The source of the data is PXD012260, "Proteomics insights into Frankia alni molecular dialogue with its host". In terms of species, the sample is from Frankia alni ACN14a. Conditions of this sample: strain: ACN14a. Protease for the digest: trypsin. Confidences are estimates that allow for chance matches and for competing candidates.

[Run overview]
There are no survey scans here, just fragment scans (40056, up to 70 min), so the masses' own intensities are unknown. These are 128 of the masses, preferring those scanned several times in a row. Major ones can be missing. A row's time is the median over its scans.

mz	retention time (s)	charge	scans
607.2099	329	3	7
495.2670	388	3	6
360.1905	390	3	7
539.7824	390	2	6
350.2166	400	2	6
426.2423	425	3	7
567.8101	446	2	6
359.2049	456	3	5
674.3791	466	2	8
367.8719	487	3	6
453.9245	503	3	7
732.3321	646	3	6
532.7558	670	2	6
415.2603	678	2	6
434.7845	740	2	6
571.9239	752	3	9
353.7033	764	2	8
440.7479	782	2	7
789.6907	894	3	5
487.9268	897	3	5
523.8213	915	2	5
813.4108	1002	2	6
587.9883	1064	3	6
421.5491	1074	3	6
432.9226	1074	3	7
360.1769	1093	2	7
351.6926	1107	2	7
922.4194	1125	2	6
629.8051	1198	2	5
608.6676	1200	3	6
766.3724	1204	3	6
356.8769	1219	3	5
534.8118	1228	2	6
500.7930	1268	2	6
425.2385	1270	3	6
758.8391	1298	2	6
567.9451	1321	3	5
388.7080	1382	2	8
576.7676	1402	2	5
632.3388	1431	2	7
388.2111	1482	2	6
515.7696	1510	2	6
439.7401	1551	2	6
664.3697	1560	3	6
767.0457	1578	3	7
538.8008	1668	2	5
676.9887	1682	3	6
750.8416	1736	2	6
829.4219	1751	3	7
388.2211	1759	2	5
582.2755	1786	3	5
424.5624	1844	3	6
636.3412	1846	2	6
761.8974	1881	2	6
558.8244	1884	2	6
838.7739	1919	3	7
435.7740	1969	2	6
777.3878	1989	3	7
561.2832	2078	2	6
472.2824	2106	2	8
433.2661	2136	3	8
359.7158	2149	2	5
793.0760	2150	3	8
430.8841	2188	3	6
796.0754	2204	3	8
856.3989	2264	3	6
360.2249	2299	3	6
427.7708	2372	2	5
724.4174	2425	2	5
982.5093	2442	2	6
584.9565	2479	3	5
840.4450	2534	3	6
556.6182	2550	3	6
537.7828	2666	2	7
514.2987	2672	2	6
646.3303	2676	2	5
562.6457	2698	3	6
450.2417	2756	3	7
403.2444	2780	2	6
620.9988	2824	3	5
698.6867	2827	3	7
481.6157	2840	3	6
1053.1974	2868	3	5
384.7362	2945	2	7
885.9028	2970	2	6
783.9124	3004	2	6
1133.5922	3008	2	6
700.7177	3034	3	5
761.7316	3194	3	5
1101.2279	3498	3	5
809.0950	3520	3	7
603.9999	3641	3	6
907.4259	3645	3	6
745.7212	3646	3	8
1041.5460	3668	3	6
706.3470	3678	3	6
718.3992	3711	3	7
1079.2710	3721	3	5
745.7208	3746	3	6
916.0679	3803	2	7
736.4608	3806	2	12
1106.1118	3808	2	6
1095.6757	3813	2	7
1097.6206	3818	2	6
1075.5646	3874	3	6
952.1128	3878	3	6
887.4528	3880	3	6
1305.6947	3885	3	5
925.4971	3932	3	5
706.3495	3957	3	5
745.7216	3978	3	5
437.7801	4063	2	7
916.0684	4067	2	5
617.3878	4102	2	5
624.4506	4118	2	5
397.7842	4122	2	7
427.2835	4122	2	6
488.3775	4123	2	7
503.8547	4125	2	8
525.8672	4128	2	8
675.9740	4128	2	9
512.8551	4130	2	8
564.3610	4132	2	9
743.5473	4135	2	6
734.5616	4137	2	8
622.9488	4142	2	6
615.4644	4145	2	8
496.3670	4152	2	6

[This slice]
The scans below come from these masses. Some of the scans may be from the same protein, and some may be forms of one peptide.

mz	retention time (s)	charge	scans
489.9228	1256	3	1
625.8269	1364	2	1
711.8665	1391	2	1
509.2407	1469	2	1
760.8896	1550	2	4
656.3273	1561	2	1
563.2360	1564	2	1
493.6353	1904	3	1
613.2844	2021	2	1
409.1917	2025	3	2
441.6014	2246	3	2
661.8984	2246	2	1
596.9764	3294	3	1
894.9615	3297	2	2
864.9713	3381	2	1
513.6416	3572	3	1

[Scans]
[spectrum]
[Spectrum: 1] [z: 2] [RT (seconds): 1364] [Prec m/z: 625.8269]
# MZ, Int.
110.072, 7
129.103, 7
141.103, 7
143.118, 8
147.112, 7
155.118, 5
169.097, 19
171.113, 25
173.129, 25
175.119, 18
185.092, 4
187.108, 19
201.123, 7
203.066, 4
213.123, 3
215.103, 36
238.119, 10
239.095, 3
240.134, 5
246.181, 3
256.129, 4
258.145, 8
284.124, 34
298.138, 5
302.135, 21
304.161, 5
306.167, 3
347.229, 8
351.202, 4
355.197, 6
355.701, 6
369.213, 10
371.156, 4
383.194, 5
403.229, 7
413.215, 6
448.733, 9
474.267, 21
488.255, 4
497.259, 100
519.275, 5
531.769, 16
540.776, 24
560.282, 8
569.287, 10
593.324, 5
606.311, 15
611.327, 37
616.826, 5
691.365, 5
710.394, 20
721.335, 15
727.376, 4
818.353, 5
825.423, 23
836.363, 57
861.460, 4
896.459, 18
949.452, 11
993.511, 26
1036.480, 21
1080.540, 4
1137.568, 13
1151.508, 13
What it could be:
- IGSPADVHAVER (almost certain)
From: Citrate lyase beta subunit (citE, Q0REF5)
Ions assigned: 175.119 [y1] | 304.161 [y2] | 403.229 [y3] | 474.267 [y4] | 611.327 [y5] | 710.394 [y6] | 355.701 [y6++] | 825.423 [y7] | 413.215 [y7++] | 896.459 [y8] | 448.733 [y8++] | 993.511 [y9] | 497.259 [y9++] | 1080.540 [y10] | 540.776 [y10++] | 1137.568 [y11] | 569.287 [y11++] | 171.113 [b2] | 258.145 [b3] | 355.197 [b4] | 488.255 [y9-H2O++] | 531.769 [y10-H2O++] | 560.282 [y11-H2O++] | 240.134 [b3-H2O] | 143.118 [a2] | 616.826 [prec-H2O++] | 141.103 [PA-CO internal] | 169.097 [PA internal] | 185.092 [SP internal] | 238.119 [SPA-H2O internal] | 256.129 [SPA internal] | 284.124 [PAD internal] | 371.156 [SPAD internal] | 383.194 [PADV internal] | 110.072 [imm H]
Another precursor seems to contribute: VDSIDDSGDTVK (2+, m/z 625.79): 147.112 [y1] | 215.103 [b2] | 246.181 [y2] | 302.135 [b3] | 347.229 [y3] | 519.275 [y5] | 606.311 [y6] | 721.335 [y7] | 836.363 [y8] | 949.452 [y9] | 1036.480 [y10] | 1151.508 [y11]

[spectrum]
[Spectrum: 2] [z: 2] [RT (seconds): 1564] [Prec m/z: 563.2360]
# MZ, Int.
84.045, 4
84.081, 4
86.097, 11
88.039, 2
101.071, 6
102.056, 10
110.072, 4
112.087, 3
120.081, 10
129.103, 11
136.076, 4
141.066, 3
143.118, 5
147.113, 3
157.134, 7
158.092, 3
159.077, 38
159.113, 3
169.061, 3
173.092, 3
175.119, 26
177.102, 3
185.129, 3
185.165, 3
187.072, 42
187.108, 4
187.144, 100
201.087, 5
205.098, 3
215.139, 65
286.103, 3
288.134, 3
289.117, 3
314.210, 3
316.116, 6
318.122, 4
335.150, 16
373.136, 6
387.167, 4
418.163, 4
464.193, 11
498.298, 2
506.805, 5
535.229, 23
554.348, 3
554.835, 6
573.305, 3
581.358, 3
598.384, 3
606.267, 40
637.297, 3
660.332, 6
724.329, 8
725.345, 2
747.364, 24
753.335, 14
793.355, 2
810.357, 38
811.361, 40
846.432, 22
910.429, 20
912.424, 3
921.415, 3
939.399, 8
What it could be:
- DAEGFAAEC[Carbamidomethyl]R (almost certain)
From: Citrate lyase beta subunit (citE, Q0REF5)
Ions assigned: 175.119 [y1] | 335.150 [y2] | 464.193 [y3] | 535.229 [y4] | 606.267 [y5] | 753.335 [y6] | 810.357 [y7] | 939.399 [y8] | 187.072 [b2] | 316.116 [b3] | 373.136 [b4] | 158.092 [y1-NH3] | 318.122 [y2-NH3] | 169.061 [b2-H2O] | 88.039 [a1] | 159.077 [a2] | 84.045 [imm E-H2O] | 102.056 [imm E] | 112.087 [imm R-NH3] | 120.081 [imm F]
Another precursor seems to contribute: TLVSSSM[Oxidation]IDR (2+, m/z 562.78): 215.139 [b2] | 314.210 [b3] | 637.297 [y5] | 724.329 [y6] | 811.361 [y7] | 910.429 [y8]

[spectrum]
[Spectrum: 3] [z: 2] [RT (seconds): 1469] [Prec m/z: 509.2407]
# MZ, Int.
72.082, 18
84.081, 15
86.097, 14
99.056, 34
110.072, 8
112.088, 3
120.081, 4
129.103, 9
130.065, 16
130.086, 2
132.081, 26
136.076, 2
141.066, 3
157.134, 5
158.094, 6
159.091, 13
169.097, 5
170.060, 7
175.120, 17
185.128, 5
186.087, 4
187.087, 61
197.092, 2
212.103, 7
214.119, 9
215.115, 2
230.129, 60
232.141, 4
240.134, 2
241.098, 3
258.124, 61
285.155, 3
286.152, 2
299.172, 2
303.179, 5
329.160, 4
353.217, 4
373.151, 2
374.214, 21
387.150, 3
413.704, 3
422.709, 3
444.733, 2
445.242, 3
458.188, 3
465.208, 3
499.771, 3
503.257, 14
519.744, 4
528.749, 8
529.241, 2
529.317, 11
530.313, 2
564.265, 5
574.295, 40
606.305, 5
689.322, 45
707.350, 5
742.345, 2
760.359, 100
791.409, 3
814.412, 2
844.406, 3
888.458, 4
What it could be:
- AWADAEAAGR (almost certain)
From: Citrate lyase beta subunit (citE, Q0REF5)
Ions assigned: 175.120 [y1] | 232.141 [y2] | 303.179 [y3] | 374.214 [y4] | 503.257 [y5] | 574.295 [y6] | 689.322 [y7] | 760.359 [y8] | 258.124 [b2] | 329.160 [b3] | 158.094 [y1-NH3] | 215.115 [y2-NH3] | 286.152 [y3-NH3] | 742.345 [y8-H2O] | 465.208 [y9-NH3++] | 230.129 [a2] | 373.151 [WAD internal] | 387.150 [ADAE internal] | 112.088 [imm R-NH3] | 159.091 [imm W]
Another precursor seems to contribute: VNALAPDHTATAGMR (3+, m/z 508.92): 214.119 [b2] | 285.155 [b3] | 606.305 [y6] | 707.350 [y7] | 844.406 [y8]

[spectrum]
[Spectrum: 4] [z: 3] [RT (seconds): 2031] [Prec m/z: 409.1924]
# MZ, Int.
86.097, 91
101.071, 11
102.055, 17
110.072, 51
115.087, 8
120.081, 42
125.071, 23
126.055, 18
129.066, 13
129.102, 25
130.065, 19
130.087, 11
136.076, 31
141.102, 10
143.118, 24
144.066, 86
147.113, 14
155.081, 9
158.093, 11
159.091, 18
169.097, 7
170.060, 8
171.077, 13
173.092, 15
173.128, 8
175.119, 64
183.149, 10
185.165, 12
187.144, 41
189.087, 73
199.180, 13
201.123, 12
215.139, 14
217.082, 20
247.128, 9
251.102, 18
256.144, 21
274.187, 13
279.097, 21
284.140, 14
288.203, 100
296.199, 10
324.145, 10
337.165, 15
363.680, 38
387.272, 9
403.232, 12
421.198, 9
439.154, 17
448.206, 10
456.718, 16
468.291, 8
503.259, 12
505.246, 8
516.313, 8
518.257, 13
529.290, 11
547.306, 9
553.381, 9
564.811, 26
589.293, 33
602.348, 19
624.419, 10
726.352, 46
What it could be:
- DTPWHADDLR (almost certain)
From: Citrate lyase beta subunit (citE, Q0REF5)
Ions assigned: 175.119 [y1] | 288.203 [y2] | 403.232 [y3] | 518.257 [y4] | 589.293 [y5] | 726.352 [y6] | 363.680 [y6++] | 456.718 [y7++] | 505.246 [y8++] | 337.165 [y8+++] | 217.082 [b2] | 158.093 [y1-NH3] | 448.206 [y7-NH3++] | 189.087 [a2] | 256.144 [PW-CO internal] | 284.140 [PW internal] | 324.145 [WH internal] | 421.198 [PWH internal] | 439.154 [HADD internal] | 86.097 [imm L/I] | 110.072 [imm H] | 159.091 [imm W]

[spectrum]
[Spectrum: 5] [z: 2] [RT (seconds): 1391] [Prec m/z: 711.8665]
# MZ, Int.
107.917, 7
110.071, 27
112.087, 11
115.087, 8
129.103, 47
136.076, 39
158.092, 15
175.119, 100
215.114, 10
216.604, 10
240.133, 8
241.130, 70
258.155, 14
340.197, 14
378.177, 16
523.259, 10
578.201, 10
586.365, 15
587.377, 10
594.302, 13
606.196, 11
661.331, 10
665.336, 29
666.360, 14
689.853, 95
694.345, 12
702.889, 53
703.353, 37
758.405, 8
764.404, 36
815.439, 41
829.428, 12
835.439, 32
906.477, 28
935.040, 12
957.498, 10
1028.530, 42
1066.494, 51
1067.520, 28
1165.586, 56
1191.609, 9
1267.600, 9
What it could be:
- TRVC[Carbamidomethyl]AAVAAGAYGR (almost certain)
From: Citrate lyase beta subunit (citE, Q0REF5)
Ions assigned: 175.119 [y1] | 523.259 [y5] | 594.302 [y6] | 665.336 [y7] | 764.404 [y8] | 835.439 [y9] | 906.477 [y10] | 1066.494 [y11] | 1165.586 [y12] | 661.331 [y13++] | 258.155 [b2] | 758.405 [b7] | 829.428 [b8] | 957.498 [b10] | 1028.530 [b11] | 1191.609 [b12] | 158.092 [y1-NH3] | 215.114 [y2-NH3] | 378.177 [y3-NH3] | 241.130 [b2-NH3] | 340.197 [b3-NH3] | 703.353 [prec-NH3++] | 112.087 [imm R-NH3] | 136.076 [imm Y]

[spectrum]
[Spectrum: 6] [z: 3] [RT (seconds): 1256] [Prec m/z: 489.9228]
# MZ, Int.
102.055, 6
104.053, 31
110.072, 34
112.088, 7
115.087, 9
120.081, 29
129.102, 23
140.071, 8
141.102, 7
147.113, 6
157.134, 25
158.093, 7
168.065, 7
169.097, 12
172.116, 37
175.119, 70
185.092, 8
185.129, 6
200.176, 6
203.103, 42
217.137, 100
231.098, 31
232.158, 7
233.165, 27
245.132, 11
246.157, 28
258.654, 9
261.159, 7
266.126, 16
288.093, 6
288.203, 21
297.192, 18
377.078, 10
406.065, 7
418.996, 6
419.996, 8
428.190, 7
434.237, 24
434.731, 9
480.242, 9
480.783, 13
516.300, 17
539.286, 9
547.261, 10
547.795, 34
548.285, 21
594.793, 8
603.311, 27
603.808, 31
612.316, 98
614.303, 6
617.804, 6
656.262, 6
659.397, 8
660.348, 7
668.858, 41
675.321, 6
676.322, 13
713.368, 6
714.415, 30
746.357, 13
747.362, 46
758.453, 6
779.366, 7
What it could be:
- MIENLHVDNARR (almost certain)
From: Citrate lyase beta subunit (citE, Q0REF5)
Ions assigned: 175.119 [y1] | 516.300 [y4] | 258.654 [y4++] | 547.795 [y9++] | 612.316 [y10++] | 668.858 [y11++] | 245.132 [b2] | 158.093 [y1-NH3] | 614.303 [y5-NH3] | 713.368 [y6-NH3] | 539.286 [y9-NH3++] | 603.311 [y10-H2O++] | 603.808 [y10-NH3++] | 660.348 [y11-NH3++] | 217.137 [a2] | 102.055 [imm E] | 104.053 [imm M] | 110.072 [imm H] | 112.088 [imm R-NH3]

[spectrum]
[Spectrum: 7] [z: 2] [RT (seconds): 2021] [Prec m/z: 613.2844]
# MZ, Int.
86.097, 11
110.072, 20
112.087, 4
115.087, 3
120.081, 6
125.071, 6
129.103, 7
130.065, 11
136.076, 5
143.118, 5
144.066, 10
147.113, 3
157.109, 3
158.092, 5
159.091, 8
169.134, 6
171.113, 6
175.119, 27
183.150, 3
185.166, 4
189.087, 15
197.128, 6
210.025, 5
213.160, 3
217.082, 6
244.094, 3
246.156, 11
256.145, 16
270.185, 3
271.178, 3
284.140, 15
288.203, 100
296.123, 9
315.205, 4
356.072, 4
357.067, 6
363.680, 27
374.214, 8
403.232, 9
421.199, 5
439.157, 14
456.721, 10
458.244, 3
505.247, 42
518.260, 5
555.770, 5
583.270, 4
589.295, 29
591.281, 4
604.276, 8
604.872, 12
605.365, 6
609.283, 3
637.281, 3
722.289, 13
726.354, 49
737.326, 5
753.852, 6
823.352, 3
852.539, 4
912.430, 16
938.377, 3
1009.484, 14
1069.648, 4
The same neutral mass as scan 4, in a different charge state and at about the same time. Recurring here: scan 4's y2, y3, y4, y5, y6, y6++, y7++ and y8++.
What it could be:
- DTPWHADDLR (almost certain)
From: Citrate lyase beta subunit (citE, Q0REF5)
Ions assigned: 175.119 [y1] | 288.203 [y2] | 403.232 [y3] | 518.260 [y4] | 589.295 [y5] | 726.354 [y6] | 363.680 [y6++] | 912.430 [y7] | 456.721 [y7++] | 1009.484 [y8] | 505.247 [y8++] | 555.770 [y9++] | 217.082 [b2] | 637.281 [b5] | 938.377 [b8] | 157.109 [y1-H2O] | 158.092 [y1-NH3] | 271.178 [y2-NH3] | 296.123 [b3-H2O] | 189.087 [a2] | 609.283 [a5] | 604.276 [prec-H2O++] | 256.145 [PW-CO internal] | 284.140 [PW internal] | 421.199 [PWH internal] | 439.157 [HADD internal] | 722.289 [PWHADD internal] | 86.097 [imm L/I] | 110.072 [imm H] | 112.087 [imm R-NH3] | 159.091 [imm W]

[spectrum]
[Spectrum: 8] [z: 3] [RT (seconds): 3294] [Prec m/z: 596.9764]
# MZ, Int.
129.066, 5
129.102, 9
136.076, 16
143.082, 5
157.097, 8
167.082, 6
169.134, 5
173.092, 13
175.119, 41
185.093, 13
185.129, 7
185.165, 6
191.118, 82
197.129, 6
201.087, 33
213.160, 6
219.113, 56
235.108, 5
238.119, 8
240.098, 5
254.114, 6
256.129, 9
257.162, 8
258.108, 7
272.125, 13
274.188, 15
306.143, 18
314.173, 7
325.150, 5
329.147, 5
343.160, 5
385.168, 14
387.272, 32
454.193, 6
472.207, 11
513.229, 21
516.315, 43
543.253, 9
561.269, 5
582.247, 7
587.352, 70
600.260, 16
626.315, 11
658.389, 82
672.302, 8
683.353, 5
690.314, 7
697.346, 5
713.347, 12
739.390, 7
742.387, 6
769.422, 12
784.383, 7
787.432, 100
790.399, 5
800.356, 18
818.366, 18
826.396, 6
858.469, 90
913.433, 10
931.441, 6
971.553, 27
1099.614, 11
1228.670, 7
What it could be:
- AFSPSAEQLAEAAEIVR (almost certain)
From: Citrate lyase beta subunit (citE, Q0REF5)
Ions assigned: 175.119 [y1] | 274.188 [y2] | 387.272 [y3] | 516.315 [y4] | 587.352 [y5] | 658.389 [y6] | 787.432 [y7] | 858.469 [y8] | 971.553 [y9] | 1099.614 [y10] | 742.387 [y14++] | 219.113 [b2] | 306.143 [b3] | 561.269 [b6] | 690.314 [b7] | 818.366 [b8] | 257.162 [y2-NH3] | 769.422 [y7-H2O] | 543.253 [b6-H2O] | 672.302 [b7-H2O] | 800.356 [b8-H2O] | 191.118 [a2] | 143.082 [AA internal] | 157.097 [SP-CO internal] | 167.082 [SP-H2O internal] | 173.092 [AE-CO internal] | 185.093 [SP internal] | 185.129 [LA internal] | 185.165 [IV-CO internal] | 201.087 [AE internal] | 213.160 [IV internal] | 235.108 [FS internal] | 238.119 [PSA-H2O internal] | 240.098 [EQ-H2O internal] | 254.114 [SPS-H2O internal] | 256.129 [PSA internal] | 258.108 [EQ internal] | 272.125 [SPS internal] | 314.173 [LAE internal] | 329.147 [AEQ internal] | 343.160 [SPSA internal] | 513.229 [PSAEQ internal] | 626.315 [PSAEQL internal]

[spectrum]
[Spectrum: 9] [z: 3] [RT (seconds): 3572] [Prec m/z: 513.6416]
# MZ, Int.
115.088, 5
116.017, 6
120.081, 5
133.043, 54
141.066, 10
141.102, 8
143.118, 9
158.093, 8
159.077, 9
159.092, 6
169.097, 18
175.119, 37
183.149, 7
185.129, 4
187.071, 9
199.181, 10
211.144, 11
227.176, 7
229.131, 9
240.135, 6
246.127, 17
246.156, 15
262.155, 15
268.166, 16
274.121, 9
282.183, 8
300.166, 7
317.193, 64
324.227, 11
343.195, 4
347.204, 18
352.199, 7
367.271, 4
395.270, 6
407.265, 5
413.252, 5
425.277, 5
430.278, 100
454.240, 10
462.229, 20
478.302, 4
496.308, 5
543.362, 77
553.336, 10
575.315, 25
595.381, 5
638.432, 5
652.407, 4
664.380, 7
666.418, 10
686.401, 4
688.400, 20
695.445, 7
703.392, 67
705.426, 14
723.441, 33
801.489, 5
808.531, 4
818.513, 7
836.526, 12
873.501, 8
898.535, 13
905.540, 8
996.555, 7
What it could be:
- APLLTGLGLC[Carbamidomethyl]LLAAR (almost certain)
From: Citrate lyase beta subunit (citE, Q0REF5)
Ions assigned: 175.119 [y1] | 246.156 [y2] | 317.193 [y3] | 430.278 [y4] | 543.362 [y5] | 703.392 [y6] | 352.199 [y6++] | 873.501 [y8] | 169.097 [b2] | 282.183 [b3] | 395.270 [b4] | 553.336 [b6] | 666.418 [b7] | 723.441 [b8] | 836.526 [b9] | 996.555 [b10] | 158.093 [y1-NH3] | 229.131 [y2-NH3] | 300.166 [y3-NH3] | 413.252 [y4-NH3] | 478.302 [b5-H2O] | 705.426 [b8-H2O] | 818.513 [b9-H2O] | 141.102 [a2] | 367.271 [a4] | 695.445 [a8] | 808.531 [a9] | 141.066 [TG-H2O internal] | 159.077 [TG internal] | 183.149 [PL-CO internal] | 185.129 [LA internal] | 199.181 [LL-CO internal] | 211.144 [PL internal] | 227.176 [LL internal] | 246.127 [LC[Carbamidomethyl]-CO internal] | 274.121 [LC[Carbamidomethyl] internal] | 324.227 [PLL internal] | 425.277 [PLLT internal] | 595.381 [PLLTGL internal] | 133.043 [imm C(cam)]
Another precursor seems to contribute: ADPAVWPLLLDATR (3+, m/z 513.28): 187.071 [b2] | 347.204 [y3] | 462.229 [y4] | 575.315 [y5] | 688.400 [y6] | 801.489 [y7] | 898.535 [y8]

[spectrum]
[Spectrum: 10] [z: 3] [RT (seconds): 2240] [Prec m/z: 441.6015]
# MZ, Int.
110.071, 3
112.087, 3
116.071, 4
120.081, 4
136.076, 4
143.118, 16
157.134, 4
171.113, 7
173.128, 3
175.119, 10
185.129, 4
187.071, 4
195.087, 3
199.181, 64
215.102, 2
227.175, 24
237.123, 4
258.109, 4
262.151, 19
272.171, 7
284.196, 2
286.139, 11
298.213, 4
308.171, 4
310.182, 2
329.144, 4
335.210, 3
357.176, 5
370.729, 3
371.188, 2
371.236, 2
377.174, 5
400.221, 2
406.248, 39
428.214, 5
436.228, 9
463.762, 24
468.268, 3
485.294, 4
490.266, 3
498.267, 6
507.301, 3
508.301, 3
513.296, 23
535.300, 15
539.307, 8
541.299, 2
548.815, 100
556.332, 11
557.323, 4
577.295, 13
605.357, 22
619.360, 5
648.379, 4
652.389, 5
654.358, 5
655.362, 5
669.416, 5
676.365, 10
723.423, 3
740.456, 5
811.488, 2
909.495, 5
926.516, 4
What it could be:
- LLAVDAAIAGRPR (almost certain)
From: Citrate lyase beta subunit (citE, Q0REF5)
Ions assigned: 175.119 [y1] | 272.171 [y2] | 485.294 [y4] | 556.332 [y5] | 669.416 [y6] | 335.210 [y6++] | 740.456 [y7] | 370.729 [y7++] | 811.488 [y8] | 406.248 [y8++] | 926.516 [y9] | 463.762 [y9++] | 513.296 [y10++] | 548.815 [y11++] | 605.357 [y12++] | 227.175 [b2] | 298.213 [b3] | 468.268 [y4-NH3] | 539.307 [y5-NH3] | 652.389 [y6-NH3] | 723.423 [y7-NH3] | 909.495 [y9-NH3] | 199.181 [a2] | 143.118 [AV-CO internal] | 157.134 [LA-CO internal] | 171.113 [AV internal] | 185.129 [LA internal] | 187.071 [DA internal] | 215.102 [VD internal] | 258.109 [DAA internal] | 284.196 [LAV internal] | 286.139 [AVD internal] | 357.176 [AVDA internal] | 112.087 [imm R-NH3]

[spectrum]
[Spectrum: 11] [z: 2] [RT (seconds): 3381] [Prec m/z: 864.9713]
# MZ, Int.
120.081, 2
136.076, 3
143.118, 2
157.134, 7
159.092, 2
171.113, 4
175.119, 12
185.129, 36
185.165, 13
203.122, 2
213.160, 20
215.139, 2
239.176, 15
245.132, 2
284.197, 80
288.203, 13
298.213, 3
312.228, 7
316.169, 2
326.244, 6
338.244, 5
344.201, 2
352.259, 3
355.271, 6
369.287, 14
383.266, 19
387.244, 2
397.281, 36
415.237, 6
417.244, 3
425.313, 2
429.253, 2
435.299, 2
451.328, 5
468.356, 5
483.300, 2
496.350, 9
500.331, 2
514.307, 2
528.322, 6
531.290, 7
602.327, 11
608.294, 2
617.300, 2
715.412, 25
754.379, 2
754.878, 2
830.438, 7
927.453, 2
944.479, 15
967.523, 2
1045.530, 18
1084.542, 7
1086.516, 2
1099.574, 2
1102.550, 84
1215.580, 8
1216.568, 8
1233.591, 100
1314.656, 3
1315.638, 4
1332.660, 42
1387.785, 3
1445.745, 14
What it could be:
- LAVLVMGTNDLANELR (almost certain)
From: Citrate lyase beta subunit (citE, Q0REF5)
Ions assigned: 175.119 [y1] | 288.203 [y2] | 417.244 [y3] | 531.290 [y4] | 602.327 [y5] | 715.412 [y6] | 830.438 [y7] | 944.479 [y8] | 1045.530 [y9] | 1102.550 [y10] | 1233.591 [y11] | 617.300 [y11++] | 1332.660 [y12] | 1445.745 [y13] | 185.129 [b2] | 284.197 [b3] | 397.281 [b4] | 496.350 [b5] | 927.453 [y8-NH3] | 1084.542 [y10-H2O] | 1215.580 [y11-H2O] | 1216.568 [y11-NH3] | 608.294 [y11-H2O++] | 1314.656 [y12-H2O] | 1315.638 [y12-NH3] | 157.134 [a2] | 369.287 [a4] | 468.356 [a5] | 143.118 [AV-CO internal] | 171.113 [AV internal] | 185.165 [VL-CO internal] | 213.160 [VL internal] | 312.228 [VLV internal] | 344.201 [LVM internal] | 383.266 [AVLV internal]

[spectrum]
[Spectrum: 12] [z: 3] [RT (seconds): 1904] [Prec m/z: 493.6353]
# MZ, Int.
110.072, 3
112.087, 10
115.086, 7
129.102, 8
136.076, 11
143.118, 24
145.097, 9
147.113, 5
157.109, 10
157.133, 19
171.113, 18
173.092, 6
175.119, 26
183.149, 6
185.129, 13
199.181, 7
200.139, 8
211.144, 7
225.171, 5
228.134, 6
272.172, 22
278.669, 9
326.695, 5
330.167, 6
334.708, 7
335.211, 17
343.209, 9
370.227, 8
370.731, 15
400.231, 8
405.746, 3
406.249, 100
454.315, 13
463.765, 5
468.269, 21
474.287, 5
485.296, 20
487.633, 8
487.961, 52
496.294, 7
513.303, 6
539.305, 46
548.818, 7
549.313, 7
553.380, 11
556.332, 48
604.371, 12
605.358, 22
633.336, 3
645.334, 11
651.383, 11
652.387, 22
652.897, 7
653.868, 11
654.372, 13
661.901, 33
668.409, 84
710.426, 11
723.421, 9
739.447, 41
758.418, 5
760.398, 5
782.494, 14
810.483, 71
Relative to scan 10, this peptide measures about 156.10 Da heavier. Recurring here: that scan's y4, y5, y6++, y7++, y8++, y9++, y11++ and y12++. Moved by the same mass: scan 10's b3 to 454.315 (b4 here).
What it could be:
- RLLAVDAAIAGRPR (almost certain)
From: Citrate lyase beta subunit (citE, Q0REF5)
Ions assigned: 175.119 [y1] | 272.172 [y2] | 485.296 [y4] | 556.332 [y5] | 278.669 [y5++] | 335.211 [y6++] | 370.731 [y7++] | 406.249 [y8++] | 463.765 [y9++] | 548.818 [y11++] | 605.358 [y12++] | 661.901 [y13++] | 454.315 [b4] | 553.380 [b5] | 668.409 [b6] | 334.708 [b6++] | 739.447 [b7] | 370.227 [b7++] | 810.483 [b8] | 405.746 [b8++] | 604.371 [b12++] | 652.897 [b13++] | 157.109 [y1-H2O] | 468.269 [y4-NH3] | 539.305 [y5-NH3] | 652.387 [y6-NH3] | 326.695 [y6-NH3++] | 723.421 [y7-NH3] | 651.383 [b6-NH3] | 782.494 [a8] | 487.633 [prec-H2O+++] | 487.961 [prec-NH3+++] | 143.118 [AV-CO internal] | 157.133 [LA-CO internal] | 171.113 [AV internal] | 185.129 [LA internal] | 112.087 [imm R-NH3]

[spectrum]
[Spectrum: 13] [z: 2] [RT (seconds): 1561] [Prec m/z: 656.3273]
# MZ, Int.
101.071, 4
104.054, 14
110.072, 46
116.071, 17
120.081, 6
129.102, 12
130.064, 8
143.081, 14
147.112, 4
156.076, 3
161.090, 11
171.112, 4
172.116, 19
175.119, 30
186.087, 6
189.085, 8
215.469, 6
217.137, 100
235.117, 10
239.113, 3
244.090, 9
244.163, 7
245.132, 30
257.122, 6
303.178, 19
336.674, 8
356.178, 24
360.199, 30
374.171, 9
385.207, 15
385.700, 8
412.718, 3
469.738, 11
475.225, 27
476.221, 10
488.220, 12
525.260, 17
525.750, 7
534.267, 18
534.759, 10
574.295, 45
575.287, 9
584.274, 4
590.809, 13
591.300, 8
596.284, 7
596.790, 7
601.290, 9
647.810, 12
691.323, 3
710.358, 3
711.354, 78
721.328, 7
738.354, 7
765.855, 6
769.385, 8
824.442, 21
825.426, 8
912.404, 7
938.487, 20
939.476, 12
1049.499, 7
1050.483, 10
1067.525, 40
Against scan 6, this peptide measures about 156.11 Da lighter. Shared peaks include scan 6's b2 and y1. Shifted by that mass, divided by the ion's charge: that scan's y4 to 360.199 (y3 here), y9++ to 469.738 (y8++ here), y10++ to 534.267 (y9++ here), y11++ to 590.809 (y10++ here).
What it could be:
- MIENLHVDNAR (almost certain)
From: Citrate lyase beta subunit (citE, Q0REF5)
Ions assigned: 175.119 [y1] | 360.199 [y3] | 475.225 [y4] | 574.295 [y5] | 711.354 [y6] | 356.178 [y6++] | 824.442 [y7] | 412.718 [y7++] | 938.487 [y8] | 469.738 [y8++] | 1067.525 [y9] | 534.267 [y9++] | 590.809 [y10++] | 245.132 [b2] | 374.171 [b3] | 488.220 [b4] | 601.290 [b5] | 738.354 [b6] | 1049.499 [y9-H2O] | 1050.483 [y9-NH3] | 525.260 [y9-H2O++] | 525.750 [y9-NH3++] | 584.274 [b5-NH3] | 721.328 [b6-NH3] | 217.137 [a2] | 647.810 [prec-NH3++] | 186.087 [NA internal] | 104.054 [imm M] | 110.072 [imm H]

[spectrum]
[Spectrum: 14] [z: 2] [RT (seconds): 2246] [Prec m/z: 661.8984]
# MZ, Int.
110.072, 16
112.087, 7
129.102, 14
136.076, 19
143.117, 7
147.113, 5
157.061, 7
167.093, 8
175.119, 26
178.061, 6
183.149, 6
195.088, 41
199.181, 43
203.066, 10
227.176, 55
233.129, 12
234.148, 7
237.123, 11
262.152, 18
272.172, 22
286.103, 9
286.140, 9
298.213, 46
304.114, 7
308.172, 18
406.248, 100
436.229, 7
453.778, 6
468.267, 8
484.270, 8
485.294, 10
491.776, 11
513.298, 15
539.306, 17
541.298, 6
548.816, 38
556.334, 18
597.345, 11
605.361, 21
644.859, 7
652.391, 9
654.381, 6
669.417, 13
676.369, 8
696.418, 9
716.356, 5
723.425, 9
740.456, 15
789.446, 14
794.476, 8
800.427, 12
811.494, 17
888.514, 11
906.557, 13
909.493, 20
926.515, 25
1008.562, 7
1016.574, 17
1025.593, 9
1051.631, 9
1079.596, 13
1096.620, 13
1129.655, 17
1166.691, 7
Same neutral mass as scan 10, at another charge and at about the same time. The peaks in common include scan 10's y6, y7, y8, y8++, y9, y10++, y11++ and y12++.
What it could be:
- LLAVDAAIAGRPR (almost certain)
From: Citrate lyase beta subunit (citE, Q0REF5)
Ions assigned: 175.119 [y1] | 272.172 [y2] | 485.294 [y4] | 556.334 [y5] | 669.417 [y6] | 740.456 [y7] | 811.494 [y8] | 406.248 [y8++] | 926.515 [y9] | 1025.593 [y10] | 513.298 [y10++] | 1096.620 [y11] | 548.816 [y11++] | 605.361 [y12++] | 227.176 [b2] | 298.213 [b3] | 654.381 [b7] | 1051.631 [b11] | 468.267 [y4-NH3] | 539.306 [y5-NH3] | 652.391 [y6-NH3] | 723.425 [y7-NH3] | 794.476 [y8-NH3] | 909.493 [y9-NH3] | 1008.562 [y10-NH3] | 1079.596 [y11-NH3] | 199.181 [a2] | 286.140 [AVD internal] | 112.087 [imm R-NH3]

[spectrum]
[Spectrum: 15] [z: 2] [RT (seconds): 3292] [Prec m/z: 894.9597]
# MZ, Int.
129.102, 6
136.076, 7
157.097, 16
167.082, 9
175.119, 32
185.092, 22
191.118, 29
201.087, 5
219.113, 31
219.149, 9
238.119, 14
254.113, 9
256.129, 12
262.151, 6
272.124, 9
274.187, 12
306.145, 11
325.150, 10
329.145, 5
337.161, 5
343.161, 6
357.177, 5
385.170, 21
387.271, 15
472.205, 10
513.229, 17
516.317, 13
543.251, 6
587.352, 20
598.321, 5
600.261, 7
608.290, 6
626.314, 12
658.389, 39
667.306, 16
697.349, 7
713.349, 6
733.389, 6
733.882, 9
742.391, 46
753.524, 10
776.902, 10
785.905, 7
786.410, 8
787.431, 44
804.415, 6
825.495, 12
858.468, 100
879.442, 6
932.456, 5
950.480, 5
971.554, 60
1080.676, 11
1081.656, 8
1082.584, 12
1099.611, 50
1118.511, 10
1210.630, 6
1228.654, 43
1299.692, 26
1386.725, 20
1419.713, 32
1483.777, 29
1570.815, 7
The same neutral mass as scan 8, in a different charge state and at about the same time. The peaks in common include scan 8's y4, y5, y6, y7, y8, y9, y10 and y14++.
What it could be:
- AFSPSAEQLAEAAEIVR (almost certain)
From: Citrate lyase beta subunit (citE, Q0REF5)
Ions assigned: 175.119 [y1] | 274.187 [y2] | 387.271 [y3] | 516.317 [y4] | 587.352 [y5] | 658.389 [y6] | 787.431 [y7] | 858.468 [y8] | 971.554 [y9] | 1099.611 [y10] | 1228.654 [y11] | 1299.692 [y12] | 1386.725 [y13] | 1483.777 [y14] | 742.391 [y14++] | 1570.815 [y15] | 785.905 [y15++] | 219.113 [b2] | 306.145 [b3] | 1082.584 [y10-NH3] | 733.389 [y14-H2O++] | 733.882 [y14-NH3++] | 776.902 [y15-H2O++] | 543.251 [b6-H2O] | 191.118 [a2] | 157.097 [SP-CO internal] | 167.082 [SP-H2O internal] | 185.092 [SP internal] | 201.087 [AE internal] | 238.119 [PSA-H2O internal] | 254.113 [SPS-H2O internal] | 256.129 [PSA internal] | 272.124 [SPS internal] | 329.145 [AEQ internal] | 343.161 [SPSA internal] | 385.170 [PSAE internal] | 513.229 [PSAEQ internal] | 626.314 [PSAEQL internal] | 786.410 [y15++ iso1]

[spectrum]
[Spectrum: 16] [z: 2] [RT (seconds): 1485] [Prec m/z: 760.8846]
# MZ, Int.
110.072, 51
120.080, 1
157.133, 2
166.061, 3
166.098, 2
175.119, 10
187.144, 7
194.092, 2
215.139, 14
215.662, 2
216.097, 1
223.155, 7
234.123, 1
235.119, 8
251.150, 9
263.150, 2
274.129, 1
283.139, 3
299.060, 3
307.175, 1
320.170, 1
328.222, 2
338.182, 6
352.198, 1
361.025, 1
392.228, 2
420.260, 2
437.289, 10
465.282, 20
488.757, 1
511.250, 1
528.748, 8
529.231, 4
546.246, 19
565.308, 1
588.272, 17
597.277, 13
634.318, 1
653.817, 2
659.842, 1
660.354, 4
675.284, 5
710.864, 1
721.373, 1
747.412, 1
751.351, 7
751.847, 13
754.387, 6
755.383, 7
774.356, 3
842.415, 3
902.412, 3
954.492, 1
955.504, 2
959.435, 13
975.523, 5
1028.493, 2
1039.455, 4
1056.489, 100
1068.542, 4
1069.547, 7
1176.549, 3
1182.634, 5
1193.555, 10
What it could be:
- TLIHPGQVEPC[Carbamidomethyl]NR (almost certain)
From: Citrate lyase beta subunit (citE, Q0REF5)
Ions assigned: 175.119 [y1] | 546.246 [y4] | 675.284 [y5] | 774.356 [y6] | 902.412 [y7] | 959.435 [y8] | 1056.489 [y9] | 528.748 [y9++] | 1193.555 [y10] | 597.277 [y10++] | 653.817 [y11++] | 215.139 [b2] | 328.222 [b3] | 465.282 [b4] | 747.412 [b7] | 975.523 [b9] | 1039.455 [y9-NH3] | 588.272 [y10-H2O++] | 187.144 [a2] | 437.289 [a4] | 223.155 [IH-CO internal] | 235.119 [HP internal] | 251.150 [IH internal] | 283.139 [PGQ internal] | 511.250 [PGQVE internal] | 110.072 [imm H]
Another precursor seems to contribute: VTHLNSLPQGAPER (2+, m/z 759.91): 338.182 [b3] | 565.308 [b5] | 754.387 [y7] | 1068.542 [y10]

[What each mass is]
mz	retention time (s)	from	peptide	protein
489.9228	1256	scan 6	MIENLHVDNARR	citE
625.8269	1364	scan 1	IGSPADVHAVER	citE
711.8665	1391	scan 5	TRVC[Carbamidomethyl]AAVAAGAYGR	citE
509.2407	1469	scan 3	AWADAEAAGR	citE
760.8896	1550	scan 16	TLIHPGQVEPC[Carbamidomethyl]NR	citE
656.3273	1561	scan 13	MIENLHVDNAR	citE
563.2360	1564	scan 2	DAEGFAAEC[Carbamidomethyl]R	citE
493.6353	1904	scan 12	RLLAVDAAIAGRPR	citE
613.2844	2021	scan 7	DTPWHADDLR	citE
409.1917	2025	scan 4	DTPWHADDLR	citE
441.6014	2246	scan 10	LLAVDAAIAGRPR	citE
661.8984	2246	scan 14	LLAVDAAIAGRPR	citE
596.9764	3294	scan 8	AFSPSAEQLAEAAEIVR	citE
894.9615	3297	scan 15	AFSPSAEQLAEAAEIVR	citE
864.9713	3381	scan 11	LAVLVMGTNDLANELR	citE
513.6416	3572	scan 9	APLLTGLGLC[Carbamidomethyl]LLAAR	citE

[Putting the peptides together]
- Scans 1, 2, 3, 4, 5, 6, 7, 8, 9, 10, 11, 12, 13, 14, 15 and 16: 13 peptides of Citrate lyase beta subunit (citE, Q0REF5). These scans cover residues 38-51, 62-71, 86-97, 133-148, 156-170, 186-195, 206-245 and 254-278 of its 281 residues.